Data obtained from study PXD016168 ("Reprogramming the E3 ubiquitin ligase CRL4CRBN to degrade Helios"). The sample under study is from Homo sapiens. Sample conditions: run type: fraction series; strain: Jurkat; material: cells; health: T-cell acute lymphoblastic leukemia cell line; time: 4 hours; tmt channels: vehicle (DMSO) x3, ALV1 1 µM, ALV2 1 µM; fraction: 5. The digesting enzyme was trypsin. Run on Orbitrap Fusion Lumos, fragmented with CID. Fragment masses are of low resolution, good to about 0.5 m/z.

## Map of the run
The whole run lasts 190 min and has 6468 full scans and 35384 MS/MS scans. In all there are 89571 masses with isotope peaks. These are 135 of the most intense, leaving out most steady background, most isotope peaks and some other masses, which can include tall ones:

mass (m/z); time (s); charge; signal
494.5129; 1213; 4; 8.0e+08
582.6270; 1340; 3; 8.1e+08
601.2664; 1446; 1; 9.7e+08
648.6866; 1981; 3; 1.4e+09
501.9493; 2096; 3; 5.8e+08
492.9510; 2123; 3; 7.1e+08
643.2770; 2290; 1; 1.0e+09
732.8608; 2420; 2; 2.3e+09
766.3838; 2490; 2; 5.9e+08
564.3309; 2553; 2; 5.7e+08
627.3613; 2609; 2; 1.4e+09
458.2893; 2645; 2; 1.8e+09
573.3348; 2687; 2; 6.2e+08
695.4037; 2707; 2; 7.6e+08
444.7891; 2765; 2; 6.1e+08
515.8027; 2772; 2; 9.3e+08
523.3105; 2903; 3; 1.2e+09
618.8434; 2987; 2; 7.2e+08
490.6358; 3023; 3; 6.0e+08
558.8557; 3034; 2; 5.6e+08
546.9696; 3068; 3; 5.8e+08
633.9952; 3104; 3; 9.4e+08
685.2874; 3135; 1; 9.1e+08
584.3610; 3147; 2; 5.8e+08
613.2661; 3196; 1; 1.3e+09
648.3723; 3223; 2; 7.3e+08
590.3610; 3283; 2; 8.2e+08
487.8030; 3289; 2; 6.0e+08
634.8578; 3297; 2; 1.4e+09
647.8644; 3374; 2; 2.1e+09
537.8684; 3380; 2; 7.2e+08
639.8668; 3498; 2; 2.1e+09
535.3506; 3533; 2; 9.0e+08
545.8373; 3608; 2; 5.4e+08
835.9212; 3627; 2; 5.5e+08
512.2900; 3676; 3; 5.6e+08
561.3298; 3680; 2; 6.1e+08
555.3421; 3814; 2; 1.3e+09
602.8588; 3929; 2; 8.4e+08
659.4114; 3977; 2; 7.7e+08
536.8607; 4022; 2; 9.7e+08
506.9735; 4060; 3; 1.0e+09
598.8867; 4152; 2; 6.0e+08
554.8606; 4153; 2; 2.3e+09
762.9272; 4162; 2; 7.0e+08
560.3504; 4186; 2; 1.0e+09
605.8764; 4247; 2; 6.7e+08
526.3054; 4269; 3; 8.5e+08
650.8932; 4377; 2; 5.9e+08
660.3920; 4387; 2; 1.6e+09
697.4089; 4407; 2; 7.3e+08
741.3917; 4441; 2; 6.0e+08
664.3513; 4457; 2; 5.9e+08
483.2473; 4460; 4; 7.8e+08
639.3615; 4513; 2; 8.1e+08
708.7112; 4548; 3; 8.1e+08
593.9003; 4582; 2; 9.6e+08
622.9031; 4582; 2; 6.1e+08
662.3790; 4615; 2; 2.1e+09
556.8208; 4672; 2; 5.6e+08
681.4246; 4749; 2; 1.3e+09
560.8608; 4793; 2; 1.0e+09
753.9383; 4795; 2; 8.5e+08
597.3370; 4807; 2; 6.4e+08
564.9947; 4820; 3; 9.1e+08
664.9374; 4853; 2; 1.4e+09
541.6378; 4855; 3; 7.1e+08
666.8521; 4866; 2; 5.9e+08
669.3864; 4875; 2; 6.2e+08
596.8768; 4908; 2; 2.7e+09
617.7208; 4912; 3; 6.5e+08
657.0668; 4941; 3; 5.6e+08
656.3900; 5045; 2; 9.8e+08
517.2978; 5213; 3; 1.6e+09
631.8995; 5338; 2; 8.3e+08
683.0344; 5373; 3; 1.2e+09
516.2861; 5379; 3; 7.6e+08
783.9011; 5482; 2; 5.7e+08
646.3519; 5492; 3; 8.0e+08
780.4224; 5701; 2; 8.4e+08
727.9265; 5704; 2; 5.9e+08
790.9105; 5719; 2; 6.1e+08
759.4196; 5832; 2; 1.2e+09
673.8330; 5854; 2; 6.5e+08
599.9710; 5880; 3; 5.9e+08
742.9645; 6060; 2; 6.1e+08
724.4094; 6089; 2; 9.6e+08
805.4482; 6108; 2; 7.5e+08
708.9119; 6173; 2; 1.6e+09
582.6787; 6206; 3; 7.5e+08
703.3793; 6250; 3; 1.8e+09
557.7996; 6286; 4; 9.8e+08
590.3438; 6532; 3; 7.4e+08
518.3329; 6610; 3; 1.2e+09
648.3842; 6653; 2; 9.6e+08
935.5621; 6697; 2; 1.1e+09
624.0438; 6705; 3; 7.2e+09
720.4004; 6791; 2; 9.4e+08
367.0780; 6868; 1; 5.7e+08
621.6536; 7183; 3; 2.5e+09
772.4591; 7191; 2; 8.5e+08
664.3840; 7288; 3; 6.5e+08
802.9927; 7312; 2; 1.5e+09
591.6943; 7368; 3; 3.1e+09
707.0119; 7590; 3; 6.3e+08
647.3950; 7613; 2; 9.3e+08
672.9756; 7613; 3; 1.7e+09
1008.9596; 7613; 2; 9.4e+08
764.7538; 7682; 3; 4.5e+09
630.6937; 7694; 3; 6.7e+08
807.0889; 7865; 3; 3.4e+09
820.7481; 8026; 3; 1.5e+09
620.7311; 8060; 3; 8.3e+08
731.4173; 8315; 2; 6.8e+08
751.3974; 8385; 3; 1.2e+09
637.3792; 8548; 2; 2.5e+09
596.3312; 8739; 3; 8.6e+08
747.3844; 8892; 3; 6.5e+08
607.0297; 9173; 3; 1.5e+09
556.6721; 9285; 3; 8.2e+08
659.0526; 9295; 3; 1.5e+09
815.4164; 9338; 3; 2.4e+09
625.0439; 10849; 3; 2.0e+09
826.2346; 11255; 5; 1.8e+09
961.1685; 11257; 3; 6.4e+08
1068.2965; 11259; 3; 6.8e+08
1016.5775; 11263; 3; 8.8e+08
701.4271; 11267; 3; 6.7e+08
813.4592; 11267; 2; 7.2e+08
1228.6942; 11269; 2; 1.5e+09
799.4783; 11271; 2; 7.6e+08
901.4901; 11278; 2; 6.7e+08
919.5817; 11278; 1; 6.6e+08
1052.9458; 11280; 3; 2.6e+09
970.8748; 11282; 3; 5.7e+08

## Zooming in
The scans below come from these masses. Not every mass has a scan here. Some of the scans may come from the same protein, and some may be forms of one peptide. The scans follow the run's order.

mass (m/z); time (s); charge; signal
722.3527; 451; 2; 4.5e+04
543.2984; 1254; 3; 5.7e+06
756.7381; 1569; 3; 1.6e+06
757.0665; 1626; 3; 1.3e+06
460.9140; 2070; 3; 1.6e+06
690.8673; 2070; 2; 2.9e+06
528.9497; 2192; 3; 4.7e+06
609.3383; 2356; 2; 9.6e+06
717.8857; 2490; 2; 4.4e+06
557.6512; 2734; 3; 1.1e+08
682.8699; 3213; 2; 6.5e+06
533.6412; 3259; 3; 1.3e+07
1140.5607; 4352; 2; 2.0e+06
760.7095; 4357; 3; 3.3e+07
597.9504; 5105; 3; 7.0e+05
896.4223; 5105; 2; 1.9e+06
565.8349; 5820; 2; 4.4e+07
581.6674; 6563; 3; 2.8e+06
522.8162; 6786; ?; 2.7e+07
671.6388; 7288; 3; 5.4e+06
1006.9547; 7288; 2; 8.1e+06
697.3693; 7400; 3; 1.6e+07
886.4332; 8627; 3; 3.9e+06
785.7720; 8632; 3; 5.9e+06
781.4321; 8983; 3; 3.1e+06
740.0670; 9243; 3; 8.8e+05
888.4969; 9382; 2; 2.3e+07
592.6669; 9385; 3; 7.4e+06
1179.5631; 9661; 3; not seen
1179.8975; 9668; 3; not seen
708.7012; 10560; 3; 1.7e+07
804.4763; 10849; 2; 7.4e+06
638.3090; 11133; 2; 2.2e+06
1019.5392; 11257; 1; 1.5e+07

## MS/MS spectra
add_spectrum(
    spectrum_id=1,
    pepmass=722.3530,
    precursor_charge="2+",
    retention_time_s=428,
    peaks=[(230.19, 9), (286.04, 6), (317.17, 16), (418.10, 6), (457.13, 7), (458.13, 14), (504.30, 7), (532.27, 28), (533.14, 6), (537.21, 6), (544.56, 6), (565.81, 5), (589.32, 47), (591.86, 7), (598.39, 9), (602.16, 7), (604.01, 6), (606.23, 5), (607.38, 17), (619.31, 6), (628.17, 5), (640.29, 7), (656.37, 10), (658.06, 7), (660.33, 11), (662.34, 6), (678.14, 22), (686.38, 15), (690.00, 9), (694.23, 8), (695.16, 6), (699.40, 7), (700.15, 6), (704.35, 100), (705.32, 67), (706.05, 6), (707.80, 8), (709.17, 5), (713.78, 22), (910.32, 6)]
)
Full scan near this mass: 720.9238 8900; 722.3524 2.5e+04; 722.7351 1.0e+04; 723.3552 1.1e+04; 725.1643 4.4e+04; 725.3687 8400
Sequence: unidentified

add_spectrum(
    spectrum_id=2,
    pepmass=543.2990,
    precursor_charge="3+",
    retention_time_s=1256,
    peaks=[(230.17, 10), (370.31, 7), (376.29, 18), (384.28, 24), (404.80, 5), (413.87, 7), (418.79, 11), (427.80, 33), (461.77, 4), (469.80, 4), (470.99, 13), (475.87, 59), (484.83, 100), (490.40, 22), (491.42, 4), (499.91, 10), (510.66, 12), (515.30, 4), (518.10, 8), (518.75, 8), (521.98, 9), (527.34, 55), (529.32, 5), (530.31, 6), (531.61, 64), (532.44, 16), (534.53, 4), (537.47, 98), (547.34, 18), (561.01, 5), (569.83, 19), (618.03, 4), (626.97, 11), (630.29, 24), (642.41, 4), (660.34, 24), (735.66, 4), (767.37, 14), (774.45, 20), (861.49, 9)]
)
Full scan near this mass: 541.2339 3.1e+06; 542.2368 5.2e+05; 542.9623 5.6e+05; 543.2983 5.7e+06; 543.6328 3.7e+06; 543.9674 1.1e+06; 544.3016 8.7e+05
Sequence: (+229.16)-DGIDHSNIGNK(+229.16)
Confidence: 99%
Other possibilities: none found
Source protein: RNA-binding protein 5 (RBM5, P52756)
Fragment annotation: y1 +K(+229.16) at 376.29, y2 +N at 490.40, y3 +G at 547.34, y4 +I at 660.34, y5 +N at 774.45, y6 +S at 861.49, y7^2 +H at 499.91, b3 +(+229.16)-DGI at 515.30, b4 +D at 630.29, b5 +H at 767.37, b6^2 +S at 427.80, b7^2 +N at 484.83, b9^2 +IG at 569.83, b10^2 +N at 626.97, y3-H2O at 529.32, y3-NH3 at 530.31, b6-H2O^2 at 418.79, b7-H2O^2 at 475.87, b9-H2O^2 at 561.01, b10-H2O^2 at 618.03, b5^2 or b2-H2O at 384.28, precursor-H2O^3 at 537.47, y2+i at 491.42

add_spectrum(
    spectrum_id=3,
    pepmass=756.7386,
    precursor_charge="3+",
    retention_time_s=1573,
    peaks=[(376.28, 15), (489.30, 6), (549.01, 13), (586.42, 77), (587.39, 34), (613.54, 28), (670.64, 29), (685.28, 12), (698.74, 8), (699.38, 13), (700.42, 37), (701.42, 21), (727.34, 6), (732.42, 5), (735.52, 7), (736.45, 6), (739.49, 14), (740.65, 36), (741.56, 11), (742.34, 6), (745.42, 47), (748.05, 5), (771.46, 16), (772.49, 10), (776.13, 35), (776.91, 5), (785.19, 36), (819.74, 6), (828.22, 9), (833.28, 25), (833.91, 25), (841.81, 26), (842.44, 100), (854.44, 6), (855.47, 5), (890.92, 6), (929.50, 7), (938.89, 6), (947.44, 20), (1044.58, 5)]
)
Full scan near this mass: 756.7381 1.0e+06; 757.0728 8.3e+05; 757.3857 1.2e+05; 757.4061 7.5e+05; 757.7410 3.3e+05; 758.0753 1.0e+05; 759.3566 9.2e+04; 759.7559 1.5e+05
Sequence: (+229.16)-AEHSSINQENGTANPIK(+229.16)
Confidence: 99%
Other possibilities: none found
Source protein: BMP-2-inducible protein kinase (BMP2K, Q9NSY1)
Fragment annotation: y1 +K(+229.16) at 376.28, y2 +I at 489.30, y3 +P at 586.42, y4 +N at 700.42, y5 +A at 771.46, y7 +GT at 929.50, b6 at 854.44, b8^2 +NQ at 549.01, b9^2 +E at 613.54, b10^2 +N at 670.64, b13^2 +GTA at 785.19, b14^2 +N at 841.81, b15^2 +P at 890.92, b16^2 +I at 947.44, b13-H2O^2 at 776.13, y3+i at 587.39, y4+i at 701.42, y5+i at 772.49

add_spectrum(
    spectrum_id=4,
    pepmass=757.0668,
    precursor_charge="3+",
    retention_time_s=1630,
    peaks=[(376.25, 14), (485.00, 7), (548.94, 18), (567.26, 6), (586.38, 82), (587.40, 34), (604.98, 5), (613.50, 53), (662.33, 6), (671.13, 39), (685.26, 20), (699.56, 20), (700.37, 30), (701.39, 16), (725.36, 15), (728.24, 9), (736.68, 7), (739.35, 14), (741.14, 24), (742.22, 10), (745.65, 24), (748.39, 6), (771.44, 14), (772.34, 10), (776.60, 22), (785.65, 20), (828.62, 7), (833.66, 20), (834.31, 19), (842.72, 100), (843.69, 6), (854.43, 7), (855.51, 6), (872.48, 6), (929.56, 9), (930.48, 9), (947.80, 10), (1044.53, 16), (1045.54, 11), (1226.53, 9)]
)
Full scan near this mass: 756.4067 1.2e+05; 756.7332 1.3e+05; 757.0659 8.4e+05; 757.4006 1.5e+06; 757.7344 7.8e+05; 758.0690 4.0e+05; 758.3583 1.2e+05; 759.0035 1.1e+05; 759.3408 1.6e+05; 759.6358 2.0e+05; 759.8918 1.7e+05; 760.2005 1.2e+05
Relative to scan 3, this peptide measures about 0.98 Da heavier. Recurring here: that scan's b10^2, b13^2, b16^2, y1, y3, y4, y5 and y7.
Sequence: (+229.16)-AEHSSINQEN(+0.98)GTANPIK(+229.16)
Confidence: 90%
Other possibilities: none found
Source protein: BMP-2-inducible protein kinase (BMP2K, Q9NSY1)
Fragment annotation: y1 +K(+229.16) at 376.25, y3 +PI at 586.38, y4 +N at 700.37, y5 +A at 771.44, y6 +T at 872.48, y7 +G at 929.56, y8 +N(+0.98) at 1044.53, b3 +(+229.16)-AEH at 567.26, b7^2 at 485.00, b8^2 +Q at 548.94, b9^2 +E at 613.50, b10^2 +N(+0.98) at 671.13, b13^2 +GTA at 785.65, b14^2 +N at 842.72, b16^2 +PI at 947.80, b11^2 or y11-H2O^2 at 699.56, y4+i at 701.39, y8+i at 1045.54

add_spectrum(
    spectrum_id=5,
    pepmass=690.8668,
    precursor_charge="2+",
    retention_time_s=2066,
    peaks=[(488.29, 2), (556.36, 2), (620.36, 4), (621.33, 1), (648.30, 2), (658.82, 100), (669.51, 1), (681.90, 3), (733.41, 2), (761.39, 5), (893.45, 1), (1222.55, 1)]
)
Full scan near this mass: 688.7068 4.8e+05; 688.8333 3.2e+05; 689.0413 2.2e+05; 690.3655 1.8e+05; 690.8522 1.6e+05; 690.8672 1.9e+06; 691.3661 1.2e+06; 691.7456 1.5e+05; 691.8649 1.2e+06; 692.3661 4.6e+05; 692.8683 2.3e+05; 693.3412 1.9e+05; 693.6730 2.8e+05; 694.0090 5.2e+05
Sequence: (+229.16)-EEC(+57.02)IPM(+15.99)K(+229.16)
Confidence: 90%
Other possibilities: none found
Source protein: Histone-lysine N-methyltransferase NSD2 (NSD2, O96028)
Fragment annotation: y5 at 893.45, b2 +(+229.16)-EE at 488.29, b3 +C(+57.02) at 648.30, b4 +I at 761.39, precursor-H2O^2 at 681.90

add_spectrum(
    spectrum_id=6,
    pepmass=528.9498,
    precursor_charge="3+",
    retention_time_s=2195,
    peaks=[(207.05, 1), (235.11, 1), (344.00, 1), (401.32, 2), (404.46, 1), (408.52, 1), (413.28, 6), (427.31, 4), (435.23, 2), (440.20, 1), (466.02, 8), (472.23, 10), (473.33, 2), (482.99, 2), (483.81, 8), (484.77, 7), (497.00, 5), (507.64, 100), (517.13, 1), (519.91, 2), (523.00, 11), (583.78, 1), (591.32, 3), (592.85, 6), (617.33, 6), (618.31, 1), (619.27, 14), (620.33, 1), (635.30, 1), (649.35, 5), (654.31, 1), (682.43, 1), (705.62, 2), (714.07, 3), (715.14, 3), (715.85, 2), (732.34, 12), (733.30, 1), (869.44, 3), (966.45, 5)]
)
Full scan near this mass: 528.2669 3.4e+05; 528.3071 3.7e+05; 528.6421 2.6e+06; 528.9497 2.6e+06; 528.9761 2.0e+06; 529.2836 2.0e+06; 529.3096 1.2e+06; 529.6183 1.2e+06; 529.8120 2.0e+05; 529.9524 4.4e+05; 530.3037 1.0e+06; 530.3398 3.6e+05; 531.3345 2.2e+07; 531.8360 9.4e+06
Sequence: (+229.16)-NQFPHDSEIIR
Confidence: 99%
Other possibilities: none found
Source protein: Zinc fingers and homeoboxes protein 1 (ZHX1, Q9UKY1)
Fragment annotation: y3 +IIR at 401.32, y5 +SE at 617.33, y6 +D at 732.34, y7 +H at 869.44, y8 +P at 966.45, y8^2 at 483.81, b2 +(+229.16)-NQ at 472.23, b3 +F at 619.27, b5^2 +PH at 427.31, b8^2 +DSE at 592.85, b9^2 +I at 649.35, a3 at 591.32, precursor-H2O^3 at 523.00, b2+i at 473.33, y5+i at 618.31, b3+i at 620.33, y6+i at 733.30

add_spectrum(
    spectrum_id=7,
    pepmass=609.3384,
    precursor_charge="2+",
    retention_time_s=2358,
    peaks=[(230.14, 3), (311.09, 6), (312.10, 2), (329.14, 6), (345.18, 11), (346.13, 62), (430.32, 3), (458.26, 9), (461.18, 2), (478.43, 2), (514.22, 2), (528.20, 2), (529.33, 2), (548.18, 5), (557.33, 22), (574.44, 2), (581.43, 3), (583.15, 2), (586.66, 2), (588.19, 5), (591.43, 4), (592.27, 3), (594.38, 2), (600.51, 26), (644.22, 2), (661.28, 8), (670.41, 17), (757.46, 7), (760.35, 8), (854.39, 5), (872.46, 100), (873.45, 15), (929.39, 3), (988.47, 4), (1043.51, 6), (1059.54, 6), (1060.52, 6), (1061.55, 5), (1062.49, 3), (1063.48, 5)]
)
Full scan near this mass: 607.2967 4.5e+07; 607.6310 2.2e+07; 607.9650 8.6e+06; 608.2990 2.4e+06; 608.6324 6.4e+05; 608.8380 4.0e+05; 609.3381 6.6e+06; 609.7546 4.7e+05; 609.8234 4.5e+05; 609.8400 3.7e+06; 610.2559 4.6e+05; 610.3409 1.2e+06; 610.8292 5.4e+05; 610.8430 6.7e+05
Sequence: (+229.16)-DLVLSDGNR
Confidence: 99%
Other possibilities: none found
Source protein: RNA-binding protein 5 (RBM5, P52756)
Fragment annotation: y3 +GNR at 346.13, y4 +D at 461.18, y5 +S at 548.18, y6 +L at 661.28, y7 +V at 760.35, y8 +L at 873.45, b1 +(+229.16)-D at 345.18, b2 +L at 458.26, b3 +V at 557.33, b4 +L at 670.41, b5 +S at 757.46, b6 +D at 872.46, b7 +G at 929.39, b8 +N at 1043.51, y3-NH3 at 329.14, y6-NH3 at 644.22, b6-H2O at 854.39, a2 at 430.32, a3 at 529.33, precursor-H2O^2 at 600.51

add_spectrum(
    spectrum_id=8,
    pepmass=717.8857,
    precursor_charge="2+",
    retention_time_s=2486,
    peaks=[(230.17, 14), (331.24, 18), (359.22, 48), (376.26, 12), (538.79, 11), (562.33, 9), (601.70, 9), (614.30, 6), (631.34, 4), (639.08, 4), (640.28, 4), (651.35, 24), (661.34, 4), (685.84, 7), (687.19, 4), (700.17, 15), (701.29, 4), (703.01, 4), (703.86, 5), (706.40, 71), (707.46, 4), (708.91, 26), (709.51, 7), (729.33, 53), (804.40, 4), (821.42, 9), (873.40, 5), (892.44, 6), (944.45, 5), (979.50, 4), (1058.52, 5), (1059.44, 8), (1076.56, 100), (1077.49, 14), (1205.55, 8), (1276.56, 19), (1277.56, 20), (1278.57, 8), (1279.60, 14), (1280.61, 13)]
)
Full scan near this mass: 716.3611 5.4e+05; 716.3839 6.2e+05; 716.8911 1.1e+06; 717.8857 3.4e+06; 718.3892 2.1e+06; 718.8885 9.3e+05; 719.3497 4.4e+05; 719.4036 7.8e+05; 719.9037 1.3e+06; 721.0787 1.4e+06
Sequence: (+229.16)-EPSADGSWK(+229.16)
Confidence: 99%
Other possibilities: none found
Source protein: Inositol-trisphosphate 3-kinase C (ITPKC, Q96DU7)
Fragment annotation: y1 +K(+229.16) at 376.26, y2 +W at 562.33, y4 +GS at 706.40, y5 +D at 821.42, y6 +A at 892.44, y7 +S at 979.50, y8 +P at 1076.56, y8^2 at 538.79, b1 +(+229.16)-E at 359.22, b4 +PSA at 614.30, b5 +D at 729.33, b7 +GS at 873.40, b8 +W at 1059.44, y3-H2O at 631.34, y5-NH3 at 804.40, y8-H2O at 1058.52, a1 at 331.24, precursor-H2O^2 at 708.91, y4+i at 707.46, y8+i at 1077.49

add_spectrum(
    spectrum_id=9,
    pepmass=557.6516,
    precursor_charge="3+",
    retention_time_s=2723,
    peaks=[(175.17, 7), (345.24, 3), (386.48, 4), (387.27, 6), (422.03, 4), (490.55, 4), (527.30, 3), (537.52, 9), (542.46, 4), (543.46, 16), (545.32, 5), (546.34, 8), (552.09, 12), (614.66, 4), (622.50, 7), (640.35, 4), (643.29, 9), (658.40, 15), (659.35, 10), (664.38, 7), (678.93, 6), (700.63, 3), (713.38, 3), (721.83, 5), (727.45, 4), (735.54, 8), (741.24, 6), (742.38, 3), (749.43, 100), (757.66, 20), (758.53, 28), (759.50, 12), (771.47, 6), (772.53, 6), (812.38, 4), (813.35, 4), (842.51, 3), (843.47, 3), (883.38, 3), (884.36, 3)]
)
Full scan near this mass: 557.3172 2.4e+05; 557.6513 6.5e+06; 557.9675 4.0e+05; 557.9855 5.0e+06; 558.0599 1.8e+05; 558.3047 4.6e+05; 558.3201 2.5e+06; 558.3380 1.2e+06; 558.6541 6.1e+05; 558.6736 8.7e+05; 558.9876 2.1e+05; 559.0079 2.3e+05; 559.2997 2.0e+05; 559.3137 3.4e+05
Sequence: (+229.16)-DVTILAATNRPDR
Confidence: 99%
Other possibilities: none found
Source protein: ATPase family gene 2 protein homolog A (AFG2A, Q8NB90)
Fragment annotation: y1 +R at 175.17, y3 +PD at 387.27, y4 +R at 543.46, y6 +TN at 758.53, b1 +(+229.16)-D at 345.24, b3 +VT at 545.32, b4 +I at 658.40, b5 +L at 771.47, b6 +A at 842.51, b10^2 at 643.29, b3-H2O at 527.30, precursor-H2O^3 at 552.09, y6+i at 759.50

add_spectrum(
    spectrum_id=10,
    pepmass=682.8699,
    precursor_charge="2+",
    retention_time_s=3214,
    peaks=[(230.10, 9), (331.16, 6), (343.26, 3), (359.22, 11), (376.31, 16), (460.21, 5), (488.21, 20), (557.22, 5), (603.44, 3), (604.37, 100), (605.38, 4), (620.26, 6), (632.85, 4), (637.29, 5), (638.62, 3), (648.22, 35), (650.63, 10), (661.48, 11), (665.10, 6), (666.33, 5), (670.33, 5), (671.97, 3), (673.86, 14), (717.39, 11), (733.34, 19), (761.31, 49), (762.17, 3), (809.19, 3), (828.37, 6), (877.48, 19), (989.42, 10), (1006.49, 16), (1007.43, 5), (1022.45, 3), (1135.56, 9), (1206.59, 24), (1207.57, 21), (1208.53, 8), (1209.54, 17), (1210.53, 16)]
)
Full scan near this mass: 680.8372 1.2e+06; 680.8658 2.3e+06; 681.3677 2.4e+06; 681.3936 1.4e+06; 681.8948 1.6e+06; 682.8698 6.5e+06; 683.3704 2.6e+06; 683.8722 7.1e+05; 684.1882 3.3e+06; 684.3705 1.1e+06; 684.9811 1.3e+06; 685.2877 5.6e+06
Relative to scan 5, the neutral mass is about 15.99 Da lighter. Shared peaks include that scan's b2, b3 and b4. Shifted by that mass: that scan's y5 to 877.48.
Sequence: (+229.16)-EEC(+57.02)IPMK(+229.16)
Confidence: 99%
Other possibilities: none found
Source protein: Histone-lysine N-methyltransferase NSD2 (NSD2, O96028)
Fragment annotation: y1 +K(+229.16) at 376.31, y3 +PM at 604.37, y4 +I at 717.39, y5 +C(+57.02) at 877.48, y6 +E at 1006.49, b1 +(+229.16)-E at 359.22, b2 +E at 488.21, b3 +C(+57.02) at 648.22, b4 +I at 761.31, b6 +PM at 989.42, a1 at 331.16, a2 at 460.21, a3 at 620.26, a4 at 733.34, precursor-H2O^2 at 673.86, y3+i at 605.38, b4+i at 762.17, y6+i at 1007.43

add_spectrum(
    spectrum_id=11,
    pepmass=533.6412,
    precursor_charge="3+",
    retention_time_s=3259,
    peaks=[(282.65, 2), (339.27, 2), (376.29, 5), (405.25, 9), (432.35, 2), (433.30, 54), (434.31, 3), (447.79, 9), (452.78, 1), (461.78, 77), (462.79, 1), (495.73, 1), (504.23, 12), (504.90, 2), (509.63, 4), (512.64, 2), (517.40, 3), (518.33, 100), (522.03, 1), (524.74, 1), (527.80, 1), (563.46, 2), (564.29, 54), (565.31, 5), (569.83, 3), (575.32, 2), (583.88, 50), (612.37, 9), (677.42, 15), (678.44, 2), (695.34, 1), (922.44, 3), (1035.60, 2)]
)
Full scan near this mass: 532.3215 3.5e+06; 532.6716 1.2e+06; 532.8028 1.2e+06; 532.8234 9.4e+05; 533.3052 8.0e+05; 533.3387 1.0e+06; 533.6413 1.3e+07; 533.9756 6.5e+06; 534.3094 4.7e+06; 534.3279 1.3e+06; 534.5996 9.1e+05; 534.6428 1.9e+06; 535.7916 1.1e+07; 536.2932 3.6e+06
Sequence: (+229.16)-HQAENLLMGK(+229.16)
Confidence: 99%
Other possibilities: none found
Source protein: GRB2-related adapter protein 2 (GRAP2, O75791)
Fragment annotation: y1 +K(+229.16) at 376.29, y2 +G at 433.30, y3 +M at 564.29, y3^2 at 282.65, y4 +L at 677.42, y7^2 +ENL at 517.40, b4 at 695.34, b5^2 +N at 405.25, b6 +L at 922.44, b6^2 at 461.78, b7 +L at 1035.60, b7^2 at 518.33, b8^2 +M at 583.88, b9^2 +G at 612.37, y2+i at 434.31, y3+i at 565.31, y4+i at 678.44

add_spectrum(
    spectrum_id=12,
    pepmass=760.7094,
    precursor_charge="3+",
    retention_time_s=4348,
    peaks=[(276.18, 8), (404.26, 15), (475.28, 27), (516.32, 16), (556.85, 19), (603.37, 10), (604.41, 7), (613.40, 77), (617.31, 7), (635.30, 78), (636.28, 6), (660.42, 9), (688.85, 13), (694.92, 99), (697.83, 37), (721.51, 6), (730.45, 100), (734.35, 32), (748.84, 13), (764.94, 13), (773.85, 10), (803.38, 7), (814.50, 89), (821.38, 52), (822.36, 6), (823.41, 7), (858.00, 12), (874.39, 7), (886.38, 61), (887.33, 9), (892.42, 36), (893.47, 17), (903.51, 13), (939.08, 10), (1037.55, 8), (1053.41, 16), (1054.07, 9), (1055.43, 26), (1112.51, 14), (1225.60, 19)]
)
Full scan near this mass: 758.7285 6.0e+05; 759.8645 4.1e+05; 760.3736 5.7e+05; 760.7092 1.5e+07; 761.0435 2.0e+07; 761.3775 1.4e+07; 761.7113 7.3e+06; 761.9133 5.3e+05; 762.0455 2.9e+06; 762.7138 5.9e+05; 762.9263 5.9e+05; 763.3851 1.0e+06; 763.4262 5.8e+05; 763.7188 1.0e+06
Sequence: (+229.16)-SQASGPEPELYASVC(+57.02)AQTR
Confidence: 99%
Other possibilities: none found
Source protein: Signaling threshold-regulating transmembrane adapter 1 (SIT1, Q9Y3P8)
Fragment annotation: y2 +TR at 276.18, y3 +Q at 404.26, y4 +A at 475.28, y5 +C(+57.02) at 635.30, y6 +V at 734.35, y7 +S at 821.38, y8 +A at 892.42, y9 +Y at 1055.43, y12^2 +PEL at 697.83, b3 +(+229.16)-SQA at 516.32, b4 +S at 603.37, b5 +G at 660.42, b7 +PE at 886.38, b9 +PE at 1112.51, b9^2 at 556.85, b10 +L at 1225.60, b10^2 at 613.40, b11^2 +Y at 694.92, b12^2 +A at 730.45, b13^2 +S at 773.85, b14^2 +V at 823.41, b15^2 +C(+57.02) at 903.51, b16^2 +A at 939.08, b18^2 +QT at 1053.41, y5-H2O at 617.31, y7-H2O at 803.38, y9-H2O at 1037.55, y12-H2O^2 at 688.85, b12-H2O^2 at 721.51, b13-H2O^2 at 764.94, b14-H2O^2 at 814.50, y5+i at 636.28, y7+i at 822.36, b7+i at 887.33, y8+i at 893.47

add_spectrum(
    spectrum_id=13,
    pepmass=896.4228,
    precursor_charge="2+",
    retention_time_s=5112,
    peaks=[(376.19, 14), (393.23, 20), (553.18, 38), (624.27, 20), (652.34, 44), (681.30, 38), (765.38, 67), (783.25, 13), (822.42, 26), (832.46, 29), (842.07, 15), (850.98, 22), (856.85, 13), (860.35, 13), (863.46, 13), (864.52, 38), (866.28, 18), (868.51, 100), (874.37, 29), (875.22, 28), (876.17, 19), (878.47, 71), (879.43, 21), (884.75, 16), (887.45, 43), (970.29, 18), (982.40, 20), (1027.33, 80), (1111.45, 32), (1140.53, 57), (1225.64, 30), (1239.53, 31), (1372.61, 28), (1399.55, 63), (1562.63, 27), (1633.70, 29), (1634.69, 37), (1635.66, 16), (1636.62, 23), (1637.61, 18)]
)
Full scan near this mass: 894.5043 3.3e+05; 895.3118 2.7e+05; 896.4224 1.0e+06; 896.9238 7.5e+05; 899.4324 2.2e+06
Sequence: (+229.16)-YC(+57.02)VLGC(+57.02)ENFTSGR
Confidence: 99%
Other possibilities: none found
Source protein: Butyrophilin subfamily 3 member A3 (BTN3A3, O00478)
Fragment annotation: y6 at 681.30, y8 +C(+57.02)E at 970.29, y9 +G at 1027.33, y10 +L at 1140.53, y11 +V at 1239.53, y12 +C(+57.02) at 1399.55, b1 +(+229.16)-Y at 393.23, b2 +C(+57.02) at 553.18, b3 +V at 652.34, b4 +L at 765.38, b5 +G at 822.42, b6 +C(+57.02) at 982.40, b7 +E at 1111.45, b8 +N at 1225.64, b9 +F at 1372.61, a3 at 624.27, precursor-H2O^2 at 887.45

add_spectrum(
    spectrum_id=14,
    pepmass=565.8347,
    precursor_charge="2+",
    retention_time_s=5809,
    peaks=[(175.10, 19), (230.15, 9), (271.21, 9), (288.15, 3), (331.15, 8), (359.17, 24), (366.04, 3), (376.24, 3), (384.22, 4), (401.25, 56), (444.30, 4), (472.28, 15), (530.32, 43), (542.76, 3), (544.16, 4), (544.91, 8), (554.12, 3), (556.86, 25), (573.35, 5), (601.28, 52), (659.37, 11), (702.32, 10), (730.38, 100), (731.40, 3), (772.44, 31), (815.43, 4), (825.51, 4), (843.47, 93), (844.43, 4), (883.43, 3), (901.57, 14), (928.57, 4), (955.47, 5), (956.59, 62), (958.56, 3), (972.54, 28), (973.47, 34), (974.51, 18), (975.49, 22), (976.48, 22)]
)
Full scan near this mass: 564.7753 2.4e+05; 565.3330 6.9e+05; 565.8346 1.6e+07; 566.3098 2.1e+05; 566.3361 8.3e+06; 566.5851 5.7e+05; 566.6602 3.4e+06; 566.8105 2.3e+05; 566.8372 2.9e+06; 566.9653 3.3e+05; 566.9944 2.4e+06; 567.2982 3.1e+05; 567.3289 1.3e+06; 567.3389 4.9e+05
Sequence: (+229.16)-EIEELLR
Confidence: 90%
Other possibilities: (+229.16)-ELEELLR, 5%
Source protein: Histone-lysine N-methyltransferase NSD2 (NSD2, O96028) (or a close relative)
Fragment annotation under the best match: y1 +R at 175.10, y2 +L at 288.15, y3 +L at 401.25, y4 +E at 530.32, y5 +E at 659.37, y6 +I at 772.44, b1 +(+229.16)-E at 359.17, b2 +I at 472.28, b3 +E at 601.28, b4 +E at 730.38, b5 +L at 843.47, b6 +L at 956.59, y2-NH3 at 271.21, y3-NH3 at 384.22, b5-H2O at 825.51, a1 at 331.15, a2 at 444.30, a3 at 573.35, a4 at 702.32, a5 at 815.43, a6 at 928.57, precursor-H2O^2 at 556.86, b4+i at 731.40, b5+i at 844.43

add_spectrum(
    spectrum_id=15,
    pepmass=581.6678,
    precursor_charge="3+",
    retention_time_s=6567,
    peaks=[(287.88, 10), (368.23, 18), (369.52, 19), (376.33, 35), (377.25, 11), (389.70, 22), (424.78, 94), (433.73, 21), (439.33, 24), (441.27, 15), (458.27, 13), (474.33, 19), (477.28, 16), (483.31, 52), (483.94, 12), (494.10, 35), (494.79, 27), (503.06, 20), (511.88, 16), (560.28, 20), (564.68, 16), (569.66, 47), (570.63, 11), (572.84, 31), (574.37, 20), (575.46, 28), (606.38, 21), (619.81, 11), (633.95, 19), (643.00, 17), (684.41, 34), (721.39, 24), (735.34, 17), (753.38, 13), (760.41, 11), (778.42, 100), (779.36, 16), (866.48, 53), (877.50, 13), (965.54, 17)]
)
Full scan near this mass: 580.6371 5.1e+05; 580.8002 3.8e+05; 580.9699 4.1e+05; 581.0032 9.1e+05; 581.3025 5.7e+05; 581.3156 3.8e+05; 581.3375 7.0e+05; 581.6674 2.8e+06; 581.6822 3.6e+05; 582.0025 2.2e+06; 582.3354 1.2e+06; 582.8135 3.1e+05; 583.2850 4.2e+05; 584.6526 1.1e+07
Sequence: (+229.16)-NNPPTLVGD(-18.01)FTK(+229.16)
Confidence: 80%
Other possibilities: (+229.16)-NNPPTLVGDFT(-18.01)K(+229.16), 5%
Source protein: Serine/threonine-protein kinase 26 (STK26, Q9P289)
Fragment annotation under the best match: y1 +K(+229.16) at 376.33, y2 +T at 477.28, y4 +D(-18.01)F at 721.39, y5 +G at 778.42, y5^2 at 389.70, y6 +V at 877.50, y6^2 at 439.33, b2 +(+229.16)-NN at 458.27, b5 +PPT at 753.38, b6 +L at 866.48, b6^2 at 433.73, b7 +V at 965.54, b7^2 at 483.31, b8^2 +G at 511.88, b9^2 +D(-18.01) at 560.28, b10^2 +F at 633.95, b11^2 +T at 684.41, y3-H2O at 606.38, y5-H2O at 760.41, b5-H2O at 735.34, b6-H2O^2 at 424.78, b7-H2O^2 at 474.33, y1+i at 377.25, y5+i at 779.36

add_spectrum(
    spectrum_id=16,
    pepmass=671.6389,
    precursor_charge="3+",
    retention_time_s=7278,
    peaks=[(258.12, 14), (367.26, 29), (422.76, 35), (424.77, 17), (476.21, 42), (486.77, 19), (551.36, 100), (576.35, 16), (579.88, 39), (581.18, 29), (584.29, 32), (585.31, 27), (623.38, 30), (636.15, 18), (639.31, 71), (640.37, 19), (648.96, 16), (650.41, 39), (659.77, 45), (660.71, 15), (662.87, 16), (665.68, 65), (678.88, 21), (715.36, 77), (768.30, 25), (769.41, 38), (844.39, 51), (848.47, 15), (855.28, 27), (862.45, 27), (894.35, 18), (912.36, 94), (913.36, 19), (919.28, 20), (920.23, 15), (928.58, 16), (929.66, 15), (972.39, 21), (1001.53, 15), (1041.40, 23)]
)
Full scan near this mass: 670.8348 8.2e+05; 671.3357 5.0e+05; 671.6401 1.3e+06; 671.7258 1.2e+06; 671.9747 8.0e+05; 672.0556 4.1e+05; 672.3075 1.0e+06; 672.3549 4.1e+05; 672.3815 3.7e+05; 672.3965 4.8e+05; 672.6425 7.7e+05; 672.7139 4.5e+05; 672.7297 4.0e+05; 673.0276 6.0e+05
Sequence: (+229.16)-APWMEQEGSEYWDR
Confidence: 99%
Other possibilities: none found
Source protein: HLA class I histocompatibility antigen, alpha chain E (HLA-E, P13747)
Fragment annotation: y3 +WDR at 476.21, y4 +Y at 639.31, y5 +E at 768.30, y6 +S at 855.28, y7 +G at 912.36, y8 +E at 1041.40, b3 +(+229.16)-APW at 584.29, b5 +ME at 844.39, b6 +Q at 972.39, b6^2 at 486.77, b7^2 +E at 551.36, b8^2 +G at 579.88, b9^2 +S at 623.38, b11^2 +EY at 769.41, b12^2 +W at 862.45, y7-H2O at 894.35, y9-H2O^2 at 576.35, b10-H2O^2 at 678.88, b4 or y11^2 at 715.36, precursor-H2O^3 at 665.68, y4+i at 640.37, y7+i at 913.36

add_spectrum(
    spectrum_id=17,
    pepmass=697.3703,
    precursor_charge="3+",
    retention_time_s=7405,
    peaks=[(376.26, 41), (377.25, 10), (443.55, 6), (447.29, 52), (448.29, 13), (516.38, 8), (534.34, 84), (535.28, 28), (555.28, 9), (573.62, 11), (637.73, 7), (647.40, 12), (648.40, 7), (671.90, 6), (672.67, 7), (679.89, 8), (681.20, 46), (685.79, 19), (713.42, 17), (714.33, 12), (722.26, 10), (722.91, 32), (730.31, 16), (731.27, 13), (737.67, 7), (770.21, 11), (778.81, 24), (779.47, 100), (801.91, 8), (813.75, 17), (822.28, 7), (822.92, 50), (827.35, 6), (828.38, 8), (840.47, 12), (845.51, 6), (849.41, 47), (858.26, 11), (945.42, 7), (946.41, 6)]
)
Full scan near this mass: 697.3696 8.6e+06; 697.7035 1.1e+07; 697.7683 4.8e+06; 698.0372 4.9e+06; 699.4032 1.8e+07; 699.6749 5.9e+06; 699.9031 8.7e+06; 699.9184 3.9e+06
Sequence: ENSASQISQLEQQLSAK(+229.16)
Confidence: 99%
Other possibilities: none found
Source protein: Homeobox protein cut-like 1 (CUX1, P39880)
Fragment annotation: y1 +K(+229.16) at 376.26, y2 +A at 447.29, y3 +S at 534.34, y4 +L at 647.40, y8^2 at 573.62, y10^2 +SQ at 681.20, y11^2 +I at 737.67, y12^2 +Q at 801.91, b7 at 730.31, b9 +SQ at 945.42, b13^2 at 722.26, b14^2 +L at 778.81, b15^2 +S at 822.28, b16^2 +A at 858.26, y3-H2O at 516.38, y10-H2O^2 at 671.90, y1+i at 377.25, y2+i at 448.29, y3+i at 535.28

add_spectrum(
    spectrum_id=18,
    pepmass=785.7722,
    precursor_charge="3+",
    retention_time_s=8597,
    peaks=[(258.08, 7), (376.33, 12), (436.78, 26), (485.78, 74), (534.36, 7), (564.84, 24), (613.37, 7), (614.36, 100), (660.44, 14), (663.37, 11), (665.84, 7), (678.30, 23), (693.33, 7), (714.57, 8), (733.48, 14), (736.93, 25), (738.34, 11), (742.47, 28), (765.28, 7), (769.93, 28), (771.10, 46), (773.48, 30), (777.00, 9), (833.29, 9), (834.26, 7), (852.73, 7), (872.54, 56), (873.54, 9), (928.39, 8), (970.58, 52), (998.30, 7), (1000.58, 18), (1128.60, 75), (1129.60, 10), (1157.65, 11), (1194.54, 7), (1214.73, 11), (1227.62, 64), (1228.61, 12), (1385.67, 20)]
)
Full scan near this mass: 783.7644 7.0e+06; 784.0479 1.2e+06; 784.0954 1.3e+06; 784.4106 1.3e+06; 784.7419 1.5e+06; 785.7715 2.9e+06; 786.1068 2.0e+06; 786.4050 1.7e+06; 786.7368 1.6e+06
Sequence: (+229.16)-SLTELVQQPC(+57.02)PPIEASK(+229.16)
Confidence: 99%
Other possibilities: none found
Source protein: Homeobox protein cut-like 1 (CUX1, P39880)
Fragment annotation: y1 +K(+229.16) at 376.33, y3 +AS at 534.36, y4 +E at 663.37, y6 +PI at 873.54, y7 +P at 970.58, y7^2 at 485.78, y9 +PC(+57.02) at 1227.62, y9^2 at 614.36, y10^2 +Q at 678.30, b4 at 660.44, b5 +L at 773.48, b6 +V at 872.54, b6^2 at 436.78, b7 +Q at 1000.58, b8 +Q at 1128.60, b8^2 at 564.84, b9^2 +P at 613.37, b10 +C(+57.02) at 1385.67, b10^2 at 693.33, b8+i at 1129.60, y9+i at 1228.61

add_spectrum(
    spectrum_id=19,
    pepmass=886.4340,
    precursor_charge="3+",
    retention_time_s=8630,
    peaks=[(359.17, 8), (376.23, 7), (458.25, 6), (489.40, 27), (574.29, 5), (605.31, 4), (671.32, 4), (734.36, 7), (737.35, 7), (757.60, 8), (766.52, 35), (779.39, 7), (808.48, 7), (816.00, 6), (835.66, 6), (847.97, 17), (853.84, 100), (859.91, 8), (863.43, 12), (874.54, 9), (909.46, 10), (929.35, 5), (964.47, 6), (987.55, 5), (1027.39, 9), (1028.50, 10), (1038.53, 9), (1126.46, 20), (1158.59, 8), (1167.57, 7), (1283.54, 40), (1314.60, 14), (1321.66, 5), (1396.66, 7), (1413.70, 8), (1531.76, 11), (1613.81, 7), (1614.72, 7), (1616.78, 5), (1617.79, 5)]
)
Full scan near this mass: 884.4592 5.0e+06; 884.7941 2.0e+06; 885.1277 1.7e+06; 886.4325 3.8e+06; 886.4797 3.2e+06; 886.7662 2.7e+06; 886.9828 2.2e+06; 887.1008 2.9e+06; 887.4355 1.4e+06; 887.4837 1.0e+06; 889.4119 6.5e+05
Sequence: (+229.16)-SGES(+79.97)VEEVPLYGNLHYLQTGR
Confidence: 55%
Other possibilities: (+229.16)-S(+79.97)GESVEEVPLYGNLHYLQTGR, 30%
Source protein: Signaling threshold-regulating transmembrane adapter 1 (SIT1, Q9Y3P8)
Fragment annotation under the best match: y5 at 574.29, y6 +Y at 737.35, y7 +H at 874.54, y8 +L at 987.55, y10 +GN at 1158.59, y11 +Y at 1321.66, y13 +PL at 1531.76, y13^2 at 766.52, y14^2 +V at 816.00, b7 at 1027.39, b8 +V at 1126.46, y13-H2O^2 at 757.60, y14-NH3 at 1613.81, b5-H3PO4 at 671.32, b7-H3PO4 at 929.35, b8-H3PO4 at 1028.50, precursor-H3PO4^3 at 853.84, y14-NH3+i at 1614.72

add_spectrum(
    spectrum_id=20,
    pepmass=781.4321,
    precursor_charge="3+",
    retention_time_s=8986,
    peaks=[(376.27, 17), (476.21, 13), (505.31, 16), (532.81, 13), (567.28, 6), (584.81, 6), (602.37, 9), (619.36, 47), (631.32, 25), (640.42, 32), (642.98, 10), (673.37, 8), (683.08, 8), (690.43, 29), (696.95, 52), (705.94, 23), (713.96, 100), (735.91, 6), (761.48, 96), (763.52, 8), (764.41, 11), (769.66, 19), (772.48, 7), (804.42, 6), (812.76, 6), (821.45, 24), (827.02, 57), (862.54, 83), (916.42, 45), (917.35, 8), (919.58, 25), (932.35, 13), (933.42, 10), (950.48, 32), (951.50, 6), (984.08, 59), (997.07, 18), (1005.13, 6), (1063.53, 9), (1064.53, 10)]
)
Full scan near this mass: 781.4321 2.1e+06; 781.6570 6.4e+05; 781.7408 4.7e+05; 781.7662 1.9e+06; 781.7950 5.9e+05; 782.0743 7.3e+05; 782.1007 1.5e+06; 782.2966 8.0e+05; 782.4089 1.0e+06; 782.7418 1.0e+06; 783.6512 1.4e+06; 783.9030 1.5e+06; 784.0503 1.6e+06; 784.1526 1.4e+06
Sequence: (+229.16)-LHTQELLSQLEMANEK(+229.16)
Confidence: 99%
Other possibilities: none found
Source protein: Sodium channel and clathrin linker 1 (SCLT1, Q96NL6)
Fragment annotation: y1 +K(+229.16) at 376.27, y2 +E at 505.31, y3 +N at 619.36, y4 +A at 690.43, y5 +M at 821.45, y6 +E at 950.48, y7 +L at 1063.53, b7 at 1064.53, b11^2 at 761.48, b12^2 +M at 827.02, b13^2 +A at 862.54, b14^2 +N at 919.58, b15^2 +E at 984.08, y3-NH3 at 602.37, y4-NH3 at 673.37, y5-NH3 at 804.42, b8-H2O^2 at 567.28, b6^2 or y6^2 at 476.21, y14^2 or y6-H2O at 932.35

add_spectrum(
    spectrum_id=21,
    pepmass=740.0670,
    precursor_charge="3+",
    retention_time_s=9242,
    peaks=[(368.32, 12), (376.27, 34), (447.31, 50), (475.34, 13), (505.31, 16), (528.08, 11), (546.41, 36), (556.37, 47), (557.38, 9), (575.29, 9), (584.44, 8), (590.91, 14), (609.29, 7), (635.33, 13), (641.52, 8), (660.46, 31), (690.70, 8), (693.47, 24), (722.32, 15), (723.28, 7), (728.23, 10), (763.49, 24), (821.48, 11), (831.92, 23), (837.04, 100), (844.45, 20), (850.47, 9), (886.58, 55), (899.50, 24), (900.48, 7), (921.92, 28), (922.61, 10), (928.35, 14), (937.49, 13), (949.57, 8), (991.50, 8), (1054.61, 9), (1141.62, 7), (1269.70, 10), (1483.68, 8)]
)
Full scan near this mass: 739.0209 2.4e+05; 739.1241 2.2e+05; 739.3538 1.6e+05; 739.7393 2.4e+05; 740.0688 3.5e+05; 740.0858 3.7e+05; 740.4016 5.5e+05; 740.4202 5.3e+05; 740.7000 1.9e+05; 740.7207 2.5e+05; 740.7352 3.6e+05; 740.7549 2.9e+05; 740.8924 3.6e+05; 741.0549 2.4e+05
Sequence: (+229.16)-NLVPMDPN(+0.98)GLSDPYVK(+229.16)
Confidence: 80%
Other possibilities: none found
Source protein: Protein kinase C beta type (PRKCB, P05771), if the peptide is right
Fragment annotation: y1 +K(+229.16) at 376.27, y2 +V at 475.34, y4^2 +PY at 368.32, y5 +D at 850.47, y6 +S at 937.49, y10^2 at 660.46, y13^2 +PMD at 831.92, b6 at 899.50, b10^2 at 641.52, b12 +SD at 1483.68, b15^2 +PYV at 921.92, b4-H2O at 635.33, b3 or b8^2 at 556.37, b6+i at 900.48

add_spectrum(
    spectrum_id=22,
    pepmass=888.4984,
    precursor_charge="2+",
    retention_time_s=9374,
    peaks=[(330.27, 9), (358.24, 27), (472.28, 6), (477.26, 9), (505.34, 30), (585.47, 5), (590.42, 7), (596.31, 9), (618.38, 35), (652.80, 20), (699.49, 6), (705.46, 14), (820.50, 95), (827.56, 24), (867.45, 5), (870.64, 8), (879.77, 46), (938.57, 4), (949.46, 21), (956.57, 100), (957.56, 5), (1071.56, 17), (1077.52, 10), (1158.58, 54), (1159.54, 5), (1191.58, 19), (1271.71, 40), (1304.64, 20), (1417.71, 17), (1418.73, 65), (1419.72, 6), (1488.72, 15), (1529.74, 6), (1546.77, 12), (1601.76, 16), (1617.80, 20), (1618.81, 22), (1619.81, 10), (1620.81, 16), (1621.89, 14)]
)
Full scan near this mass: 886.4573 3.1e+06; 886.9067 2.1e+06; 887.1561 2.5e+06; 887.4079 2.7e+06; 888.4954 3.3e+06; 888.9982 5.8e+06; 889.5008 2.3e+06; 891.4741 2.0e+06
Sequence: (+229.16)-QFLSDEQNILALR
Confidence: 99%
Other possibilities: none found
Source protein: Homeobox protein cut-like 1 (CUX1, P39880)
Fragment annotation: y4 at 472.28, y5 +I at 585.47, y6 +N at 699.49, y7 +Q at 827.56, y8 +E at 956.57, y9 +D at 1071.56, y10 +S at 1158.58, y11 +L at 1271.71, y12 +F at 1418.73, b1 +(+229.16)-Q at 358.24, b2 +F at 505.34, b3 +L at 618.38, b4 +S at 705.46, b5 +D at 820.50, b6 +E at 949.46, b7 +Q at 1077.52, b8 +N at 1191.58, b9 +I at 1304.64, b10 +L at 1417.71, b11 +A at 1488.72, b12 +L at 1601.76, y8-H2O at 938.57, a1 at 330.27, a2 at 477.26, a3 at 590.42, precursor-H2O^2 at 879.77, y8+i at 957.56, y10+i at 1159.54, y12+i at 1419.72

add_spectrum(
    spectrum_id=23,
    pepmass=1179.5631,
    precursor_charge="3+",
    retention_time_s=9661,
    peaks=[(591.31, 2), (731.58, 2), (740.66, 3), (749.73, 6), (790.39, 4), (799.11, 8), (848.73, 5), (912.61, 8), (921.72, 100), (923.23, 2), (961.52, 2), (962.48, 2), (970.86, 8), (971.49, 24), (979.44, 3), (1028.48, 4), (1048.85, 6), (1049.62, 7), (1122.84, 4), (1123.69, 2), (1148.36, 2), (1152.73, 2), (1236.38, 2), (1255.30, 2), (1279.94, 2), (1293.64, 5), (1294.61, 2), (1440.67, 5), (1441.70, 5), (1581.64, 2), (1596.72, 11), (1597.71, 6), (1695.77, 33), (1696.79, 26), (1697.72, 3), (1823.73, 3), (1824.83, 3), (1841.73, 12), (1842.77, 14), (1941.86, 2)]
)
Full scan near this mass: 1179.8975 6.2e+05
Sequence: (+229.16)-GSESSNSTSGGLFGVVPGGTETGDVC(+57.02)EDTFK(+229.16)
Confidence: 90%
Other possibilities: none found
Source protein: Zinc finger protein 852 (ZNF852, Q6ZMS4)
Fragment annotation: y6 at 1028.48, y15 at 1841.73, y15^2 at 921.72, y16^2 +V at 970.86, y18^2 +GV at 1048.85, y19^2 +F at 1122.84, y22^2 +GGL at 1236.38, b8 at 979.44, b12 at 1293.64, b13 +F at 1440.67, b15 +GV at 1596.72, b15^2 at 799.11, b16 +V at 1695.77, b25^2 at 1255.30, y15-H2O at 1823.73, y15-H2O^2 at 912.61, b12+i at 1294.61, b13+i at 1441.70, b15+i at 1597.71, b16+i at 1696.79, y15+i at 1842.77

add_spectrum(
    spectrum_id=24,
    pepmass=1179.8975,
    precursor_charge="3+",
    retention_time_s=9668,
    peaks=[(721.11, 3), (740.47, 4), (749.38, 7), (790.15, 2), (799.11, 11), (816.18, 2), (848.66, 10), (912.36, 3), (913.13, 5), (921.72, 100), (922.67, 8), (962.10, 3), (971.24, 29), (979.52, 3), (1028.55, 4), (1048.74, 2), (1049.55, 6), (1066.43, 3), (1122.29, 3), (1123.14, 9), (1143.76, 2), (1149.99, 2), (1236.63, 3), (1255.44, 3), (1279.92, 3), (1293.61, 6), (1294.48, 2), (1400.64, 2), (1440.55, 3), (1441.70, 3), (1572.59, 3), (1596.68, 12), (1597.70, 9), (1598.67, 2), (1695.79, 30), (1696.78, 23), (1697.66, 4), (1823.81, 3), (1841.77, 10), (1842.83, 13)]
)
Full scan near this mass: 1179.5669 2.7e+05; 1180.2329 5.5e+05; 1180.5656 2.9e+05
Sequence: (+229.16)-GSESSNSTSGGLFGVVPGGTETGDVC(+57.02)EDTFK(+229.16) selected as M+1
Confidence: 90%
Other possibilities: none found
Source protein: Zinc finger protein 852 (ZNF852, Q6ZMS4)
Fragment annotation: y6 at 1028.55, y10 at 1400.64, y15 at 1841.77, y15^2 at 921.72, y16^2 +V at 971.24, b8 at 979.52, b9 +S at 1066.43, b12 +GGL at 1293.61, b13 +F at 1440.55, b15 +GV at 1596.68, b15^2 at 799.11, b16 +V at 1695.79, b16^2 at 848.66, y15-H2O at 1823.81, y15-H2O^2 at 912.36, y16-H2O^2 at 962.10, b12+i at 1294.48, b13+i at 1441.70, b15+i at 1597.70, b16+i at 1696.78, y15+i at 1842.83

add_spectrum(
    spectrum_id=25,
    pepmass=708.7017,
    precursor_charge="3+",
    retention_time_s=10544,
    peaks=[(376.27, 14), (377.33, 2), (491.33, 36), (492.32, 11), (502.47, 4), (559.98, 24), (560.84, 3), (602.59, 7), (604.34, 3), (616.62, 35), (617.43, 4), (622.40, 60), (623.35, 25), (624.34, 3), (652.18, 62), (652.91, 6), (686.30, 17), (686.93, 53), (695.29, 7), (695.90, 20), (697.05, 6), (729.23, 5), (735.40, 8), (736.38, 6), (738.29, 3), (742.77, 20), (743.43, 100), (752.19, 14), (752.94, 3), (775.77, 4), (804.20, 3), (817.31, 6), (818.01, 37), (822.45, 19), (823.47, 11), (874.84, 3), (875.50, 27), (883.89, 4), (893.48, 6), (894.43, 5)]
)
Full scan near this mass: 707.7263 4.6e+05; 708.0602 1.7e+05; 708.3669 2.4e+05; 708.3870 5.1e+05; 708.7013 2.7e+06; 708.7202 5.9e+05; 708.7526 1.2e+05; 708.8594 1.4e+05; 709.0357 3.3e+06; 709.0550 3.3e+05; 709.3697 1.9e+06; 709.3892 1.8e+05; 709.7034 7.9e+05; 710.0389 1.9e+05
Sequence: (+229.16)-EHYC(+57.02)LADLASLMDK(+229.16)
Confidence: 99%
Other possibilities: none found
Source protein: Small ribosomal subunit protein mS27 (MRPS27, Q92552)
Fragment annotation: y1 +K(+229.16) at 376.27, y2 +D at 491.33, y3 +M at 622.40, y4 +L at 735.40, y5 +S at 822.45, y6 +A at 893.48, b7^2 at 559.98, b8^2 +L at 616.62, b9^2 +A at 652.18, b10^2 +S at 695.29, b11^2 +L at 752.19, b12^2 +M at 817.31, y3-H2O at 604.34, b10-H2O^2 at 686.30, b11-H2O^2 at 742.77, y1+i at 377.33, y2+i at 492.32, y3+i at 623.35, y5+i at 823.47

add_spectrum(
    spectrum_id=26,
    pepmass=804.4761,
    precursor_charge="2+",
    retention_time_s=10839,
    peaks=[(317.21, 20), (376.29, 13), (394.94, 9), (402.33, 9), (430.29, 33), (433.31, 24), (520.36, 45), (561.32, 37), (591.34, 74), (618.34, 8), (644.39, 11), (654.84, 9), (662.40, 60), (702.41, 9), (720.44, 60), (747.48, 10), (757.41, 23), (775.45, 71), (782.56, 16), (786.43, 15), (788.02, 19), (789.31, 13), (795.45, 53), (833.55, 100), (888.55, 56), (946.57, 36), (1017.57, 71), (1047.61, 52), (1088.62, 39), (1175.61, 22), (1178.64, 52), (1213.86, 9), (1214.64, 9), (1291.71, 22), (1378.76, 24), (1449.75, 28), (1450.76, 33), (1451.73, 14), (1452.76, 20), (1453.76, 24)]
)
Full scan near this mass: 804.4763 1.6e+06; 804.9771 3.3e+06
Sequence: (+229.16)-SIMTILEASGK(+229.16)
Confidence: 99%
Other possibilities: none found
Source protein: Symplekin (SYMPK, Q92797)
Fragment annotation: y1 +K(+229.16) at 376.29, y2 +G at 433.31, y3 +S at 520.36, y4 +A at 591.34, y5 +E at 720.44, y6 +L at 833.55, y7 +I at 946.57, y8 +T at 1047.61, y9 +M at 1178.64, y10 +I at 1291.71, b1 +(+229.16)-S at 317.21, b2 +I at 430.29, b3 +M at 561.32, b4 +T at 662.40, b5 +I at 775.45, b6 +L at 888.55, b7 +E at 1017.57, b8 +A at 1088.62, b9 +S at 1175.61, y5-H2O at 702.41, b4-H2O at 644.39, b5-H2O at 757.41, a2 at 402.33, a5 at 747.48, precursor-H2O^2 at 795.45

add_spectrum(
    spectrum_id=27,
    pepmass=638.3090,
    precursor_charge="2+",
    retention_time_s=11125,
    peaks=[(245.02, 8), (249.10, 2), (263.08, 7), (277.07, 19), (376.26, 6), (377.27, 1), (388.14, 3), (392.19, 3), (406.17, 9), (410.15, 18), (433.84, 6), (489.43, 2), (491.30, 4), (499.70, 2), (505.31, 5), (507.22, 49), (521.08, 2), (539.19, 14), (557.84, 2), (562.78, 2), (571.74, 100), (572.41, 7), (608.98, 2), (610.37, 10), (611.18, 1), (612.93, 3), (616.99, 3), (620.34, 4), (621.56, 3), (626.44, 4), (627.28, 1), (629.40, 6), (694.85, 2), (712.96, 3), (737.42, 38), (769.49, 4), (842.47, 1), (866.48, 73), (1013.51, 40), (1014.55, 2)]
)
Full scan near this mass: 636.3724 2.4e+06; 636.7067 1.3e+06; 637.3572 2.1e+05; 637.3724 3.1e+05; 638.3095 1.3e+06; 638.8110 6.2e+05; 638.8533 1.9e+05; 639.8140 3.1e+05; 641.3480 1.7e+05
Sequence: (+229.16)-GFGFVEFED
Confidence: 99%
Other possibilities: none found
Source protein: Serine/arginine-rich splicing factor 5 (SRSF5, Q13243)
Fragment annotation: y2 +ED at 263.08, y3 +F at 410.15, y4 +E at 539.19, b3 +(+229.16)-GFG at 491.30, b5 +FV at 737.42, b6 +E at 866.48, b7 +F at 1013.51, y2-H2O at 245.02, y3-H2O at 392.19, a2 at 406.17, a4 at 610.37, precursor-H2O^2 at 629.40, b7+i at 1014.55

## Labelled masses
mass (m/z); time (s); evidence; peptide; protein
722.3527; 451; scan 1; unlabelled; -
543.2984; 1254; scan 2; (+229.16)-DGIDHSNIGNK(+229.16); RBM5
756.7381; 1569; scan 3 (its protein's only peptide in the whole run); (+229.16)-AEHSSINQENGTANPIK(+229.16); BMP2K (rests on one peptide)
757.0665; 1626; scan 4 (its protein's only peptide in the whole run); (+229.16)-AEHSSINQEN(+0.98)GTANPIK(+229.16); BMP2K (rests on one peptide)
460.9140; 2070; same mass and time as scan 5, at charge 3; (+229.16)-EEC(+57.02)IPM(+15.99)K(+229.16); NSD2
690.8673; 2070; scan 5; (+229.16)-EEC(+57.02)IPM(+15.99)K(+229.16); NSD2
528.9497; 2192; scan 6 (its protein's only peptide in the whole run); (+229.16)-NQFPHDSEIIR; ZHX1 (rests on one peptide)
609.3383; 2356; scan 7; (+229.16)-DLVLSDGNR; RBM5
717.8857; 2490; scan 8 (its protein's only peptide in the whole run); (+229.16)-EPSADGSWK(+229.16); ITPKC (rests on one peptide)
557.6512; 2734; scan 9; (+229.16)-DVTILAATNRPDR; AFG2A
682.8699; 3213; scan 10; (+229.16)-EEC(+57.02)IPMK(+229.16); NSD2
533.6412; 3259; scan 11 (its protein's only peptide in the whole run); (+229.16)-HQAENLLMGK(+229.16); GRAP2 (rests on one peptide)
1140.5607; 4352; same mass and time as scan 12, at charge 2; (+229.16)-SQASGPEPELYASVC(+57.02)AQTR; SIT1
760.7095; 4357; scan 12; (+229.16)-SQASGPEPELYASVC(+57.02)AQTR; SIT1
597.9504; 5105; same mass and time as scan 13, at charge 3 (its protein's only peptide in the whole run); (+229.16)-YC(+57.02)VLGC(+57.02)ENFTSGR; BTN3A3 (rests on one peptide)
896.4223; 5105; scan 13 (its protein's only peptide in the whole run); (+229.16)-YC(+57.02)VLGC(+57.02)ENFTSGR; BTN3A3 (rests on one peptide)
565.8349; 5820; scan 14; (+229.16)-EIEELLR; NSD2 (or a close relative)
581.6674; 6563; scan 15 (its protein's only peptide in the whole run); (+229.16)-NNPPTLVGD(-18.01)FTK(+229.16) (site uncertain); STK26 (rests on one peptide)
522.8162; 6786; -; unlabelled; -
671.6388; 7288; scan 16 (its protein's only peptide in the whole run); (+229.16)-APWMEQEGSEYWDR; HLA-E (rests on one peptide)
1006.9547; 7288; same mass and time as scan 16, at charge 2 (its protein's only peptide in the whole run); (+229.16)-APWMEQEGSEYWDR; HLA-E (rests on one peptide)
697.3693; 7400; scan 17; ENSASQISQLEQQLSAK(+229.16); CUX1
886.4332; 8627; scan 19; (+229.16)-SGES(+79.97)VEEVPLYGNLHYLQTGR (site uncertain); SIT1
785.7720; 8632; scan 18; (+229.16)-SLTELVQQPC(+57.02)PPIEASK(+229.16); CUX1
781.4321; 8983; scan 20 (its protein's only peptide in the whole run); (+229.16)-LHTQELLSQLEMANEK(+229.16); SCLT1 (rests on one peptide)
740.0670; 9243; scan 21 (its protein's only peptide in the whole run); (+229.16)-NLVPMDPN(+0.98)GLSDPYVK(+229.16) (uncertain); PRKCB, if the peptide is right (rests on one peptide)
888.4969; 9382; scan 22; (+229.16)-QFLSDEQNILALR; CUX1
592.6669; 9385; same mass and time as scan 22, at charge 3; (+229.16)-QFLSDEQNILALR; CUX1
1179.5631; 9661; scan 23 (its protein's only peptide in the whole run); (+229.16)-GSESSNSTSGGLFGVVPGGTETGDVC(+57.02)EDTFK(+229.16); ZNF852 (rests on one peptide)
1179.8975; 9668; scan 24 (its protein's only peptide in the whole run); (+229.16)-GSESSNSTSGGLFGVVPGGTETGDVC(+57.02)EDTFK(+229.16) selected as M+1; ZNF852 (rests on one peptide)
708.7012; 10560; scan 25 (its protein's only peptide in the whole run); (+229.16)-EHYC(+57.02)LADLASLMDK(+229.16); MRPS27 (rests on one peptide)
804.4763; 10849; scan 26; (+229.16)-SIMTILEASGK(+229.16); SYMPK
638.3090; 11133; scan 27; (+229.16)-GFGFVEFED; SRSF5
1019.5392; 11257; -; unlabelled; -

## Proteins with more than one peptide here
- Scans 2 and 7: 2 peptides of RNA-binding protein 5 (RBM5, P52756). These scans cover residues 319-327 and 739-749 of its 815 residues.
- Scans 5, 10 and 14: 2 peptides of Histone-lysine N-methyltransferase NSD2 (NSD2, O96028). These scans cover residues 392-398 and 482-488 of its 1365 residues. 1 of the peptides could also come from a close relative.
- Scans 12 and 19: 2 peptides of Signaling threshold-regulating transmembrane adapter 1 (SIT1, Q9Y3P8). These scans cover residues 80-100 and 159-177 of its 196 residues.
- Scans 17, 18 and 22: 3 peptides of Homeobox protein cut-like 1 (CUX1, P39880). These scans cover residues 318-334, 612-624 and 1069-1085 of its 1505 residues.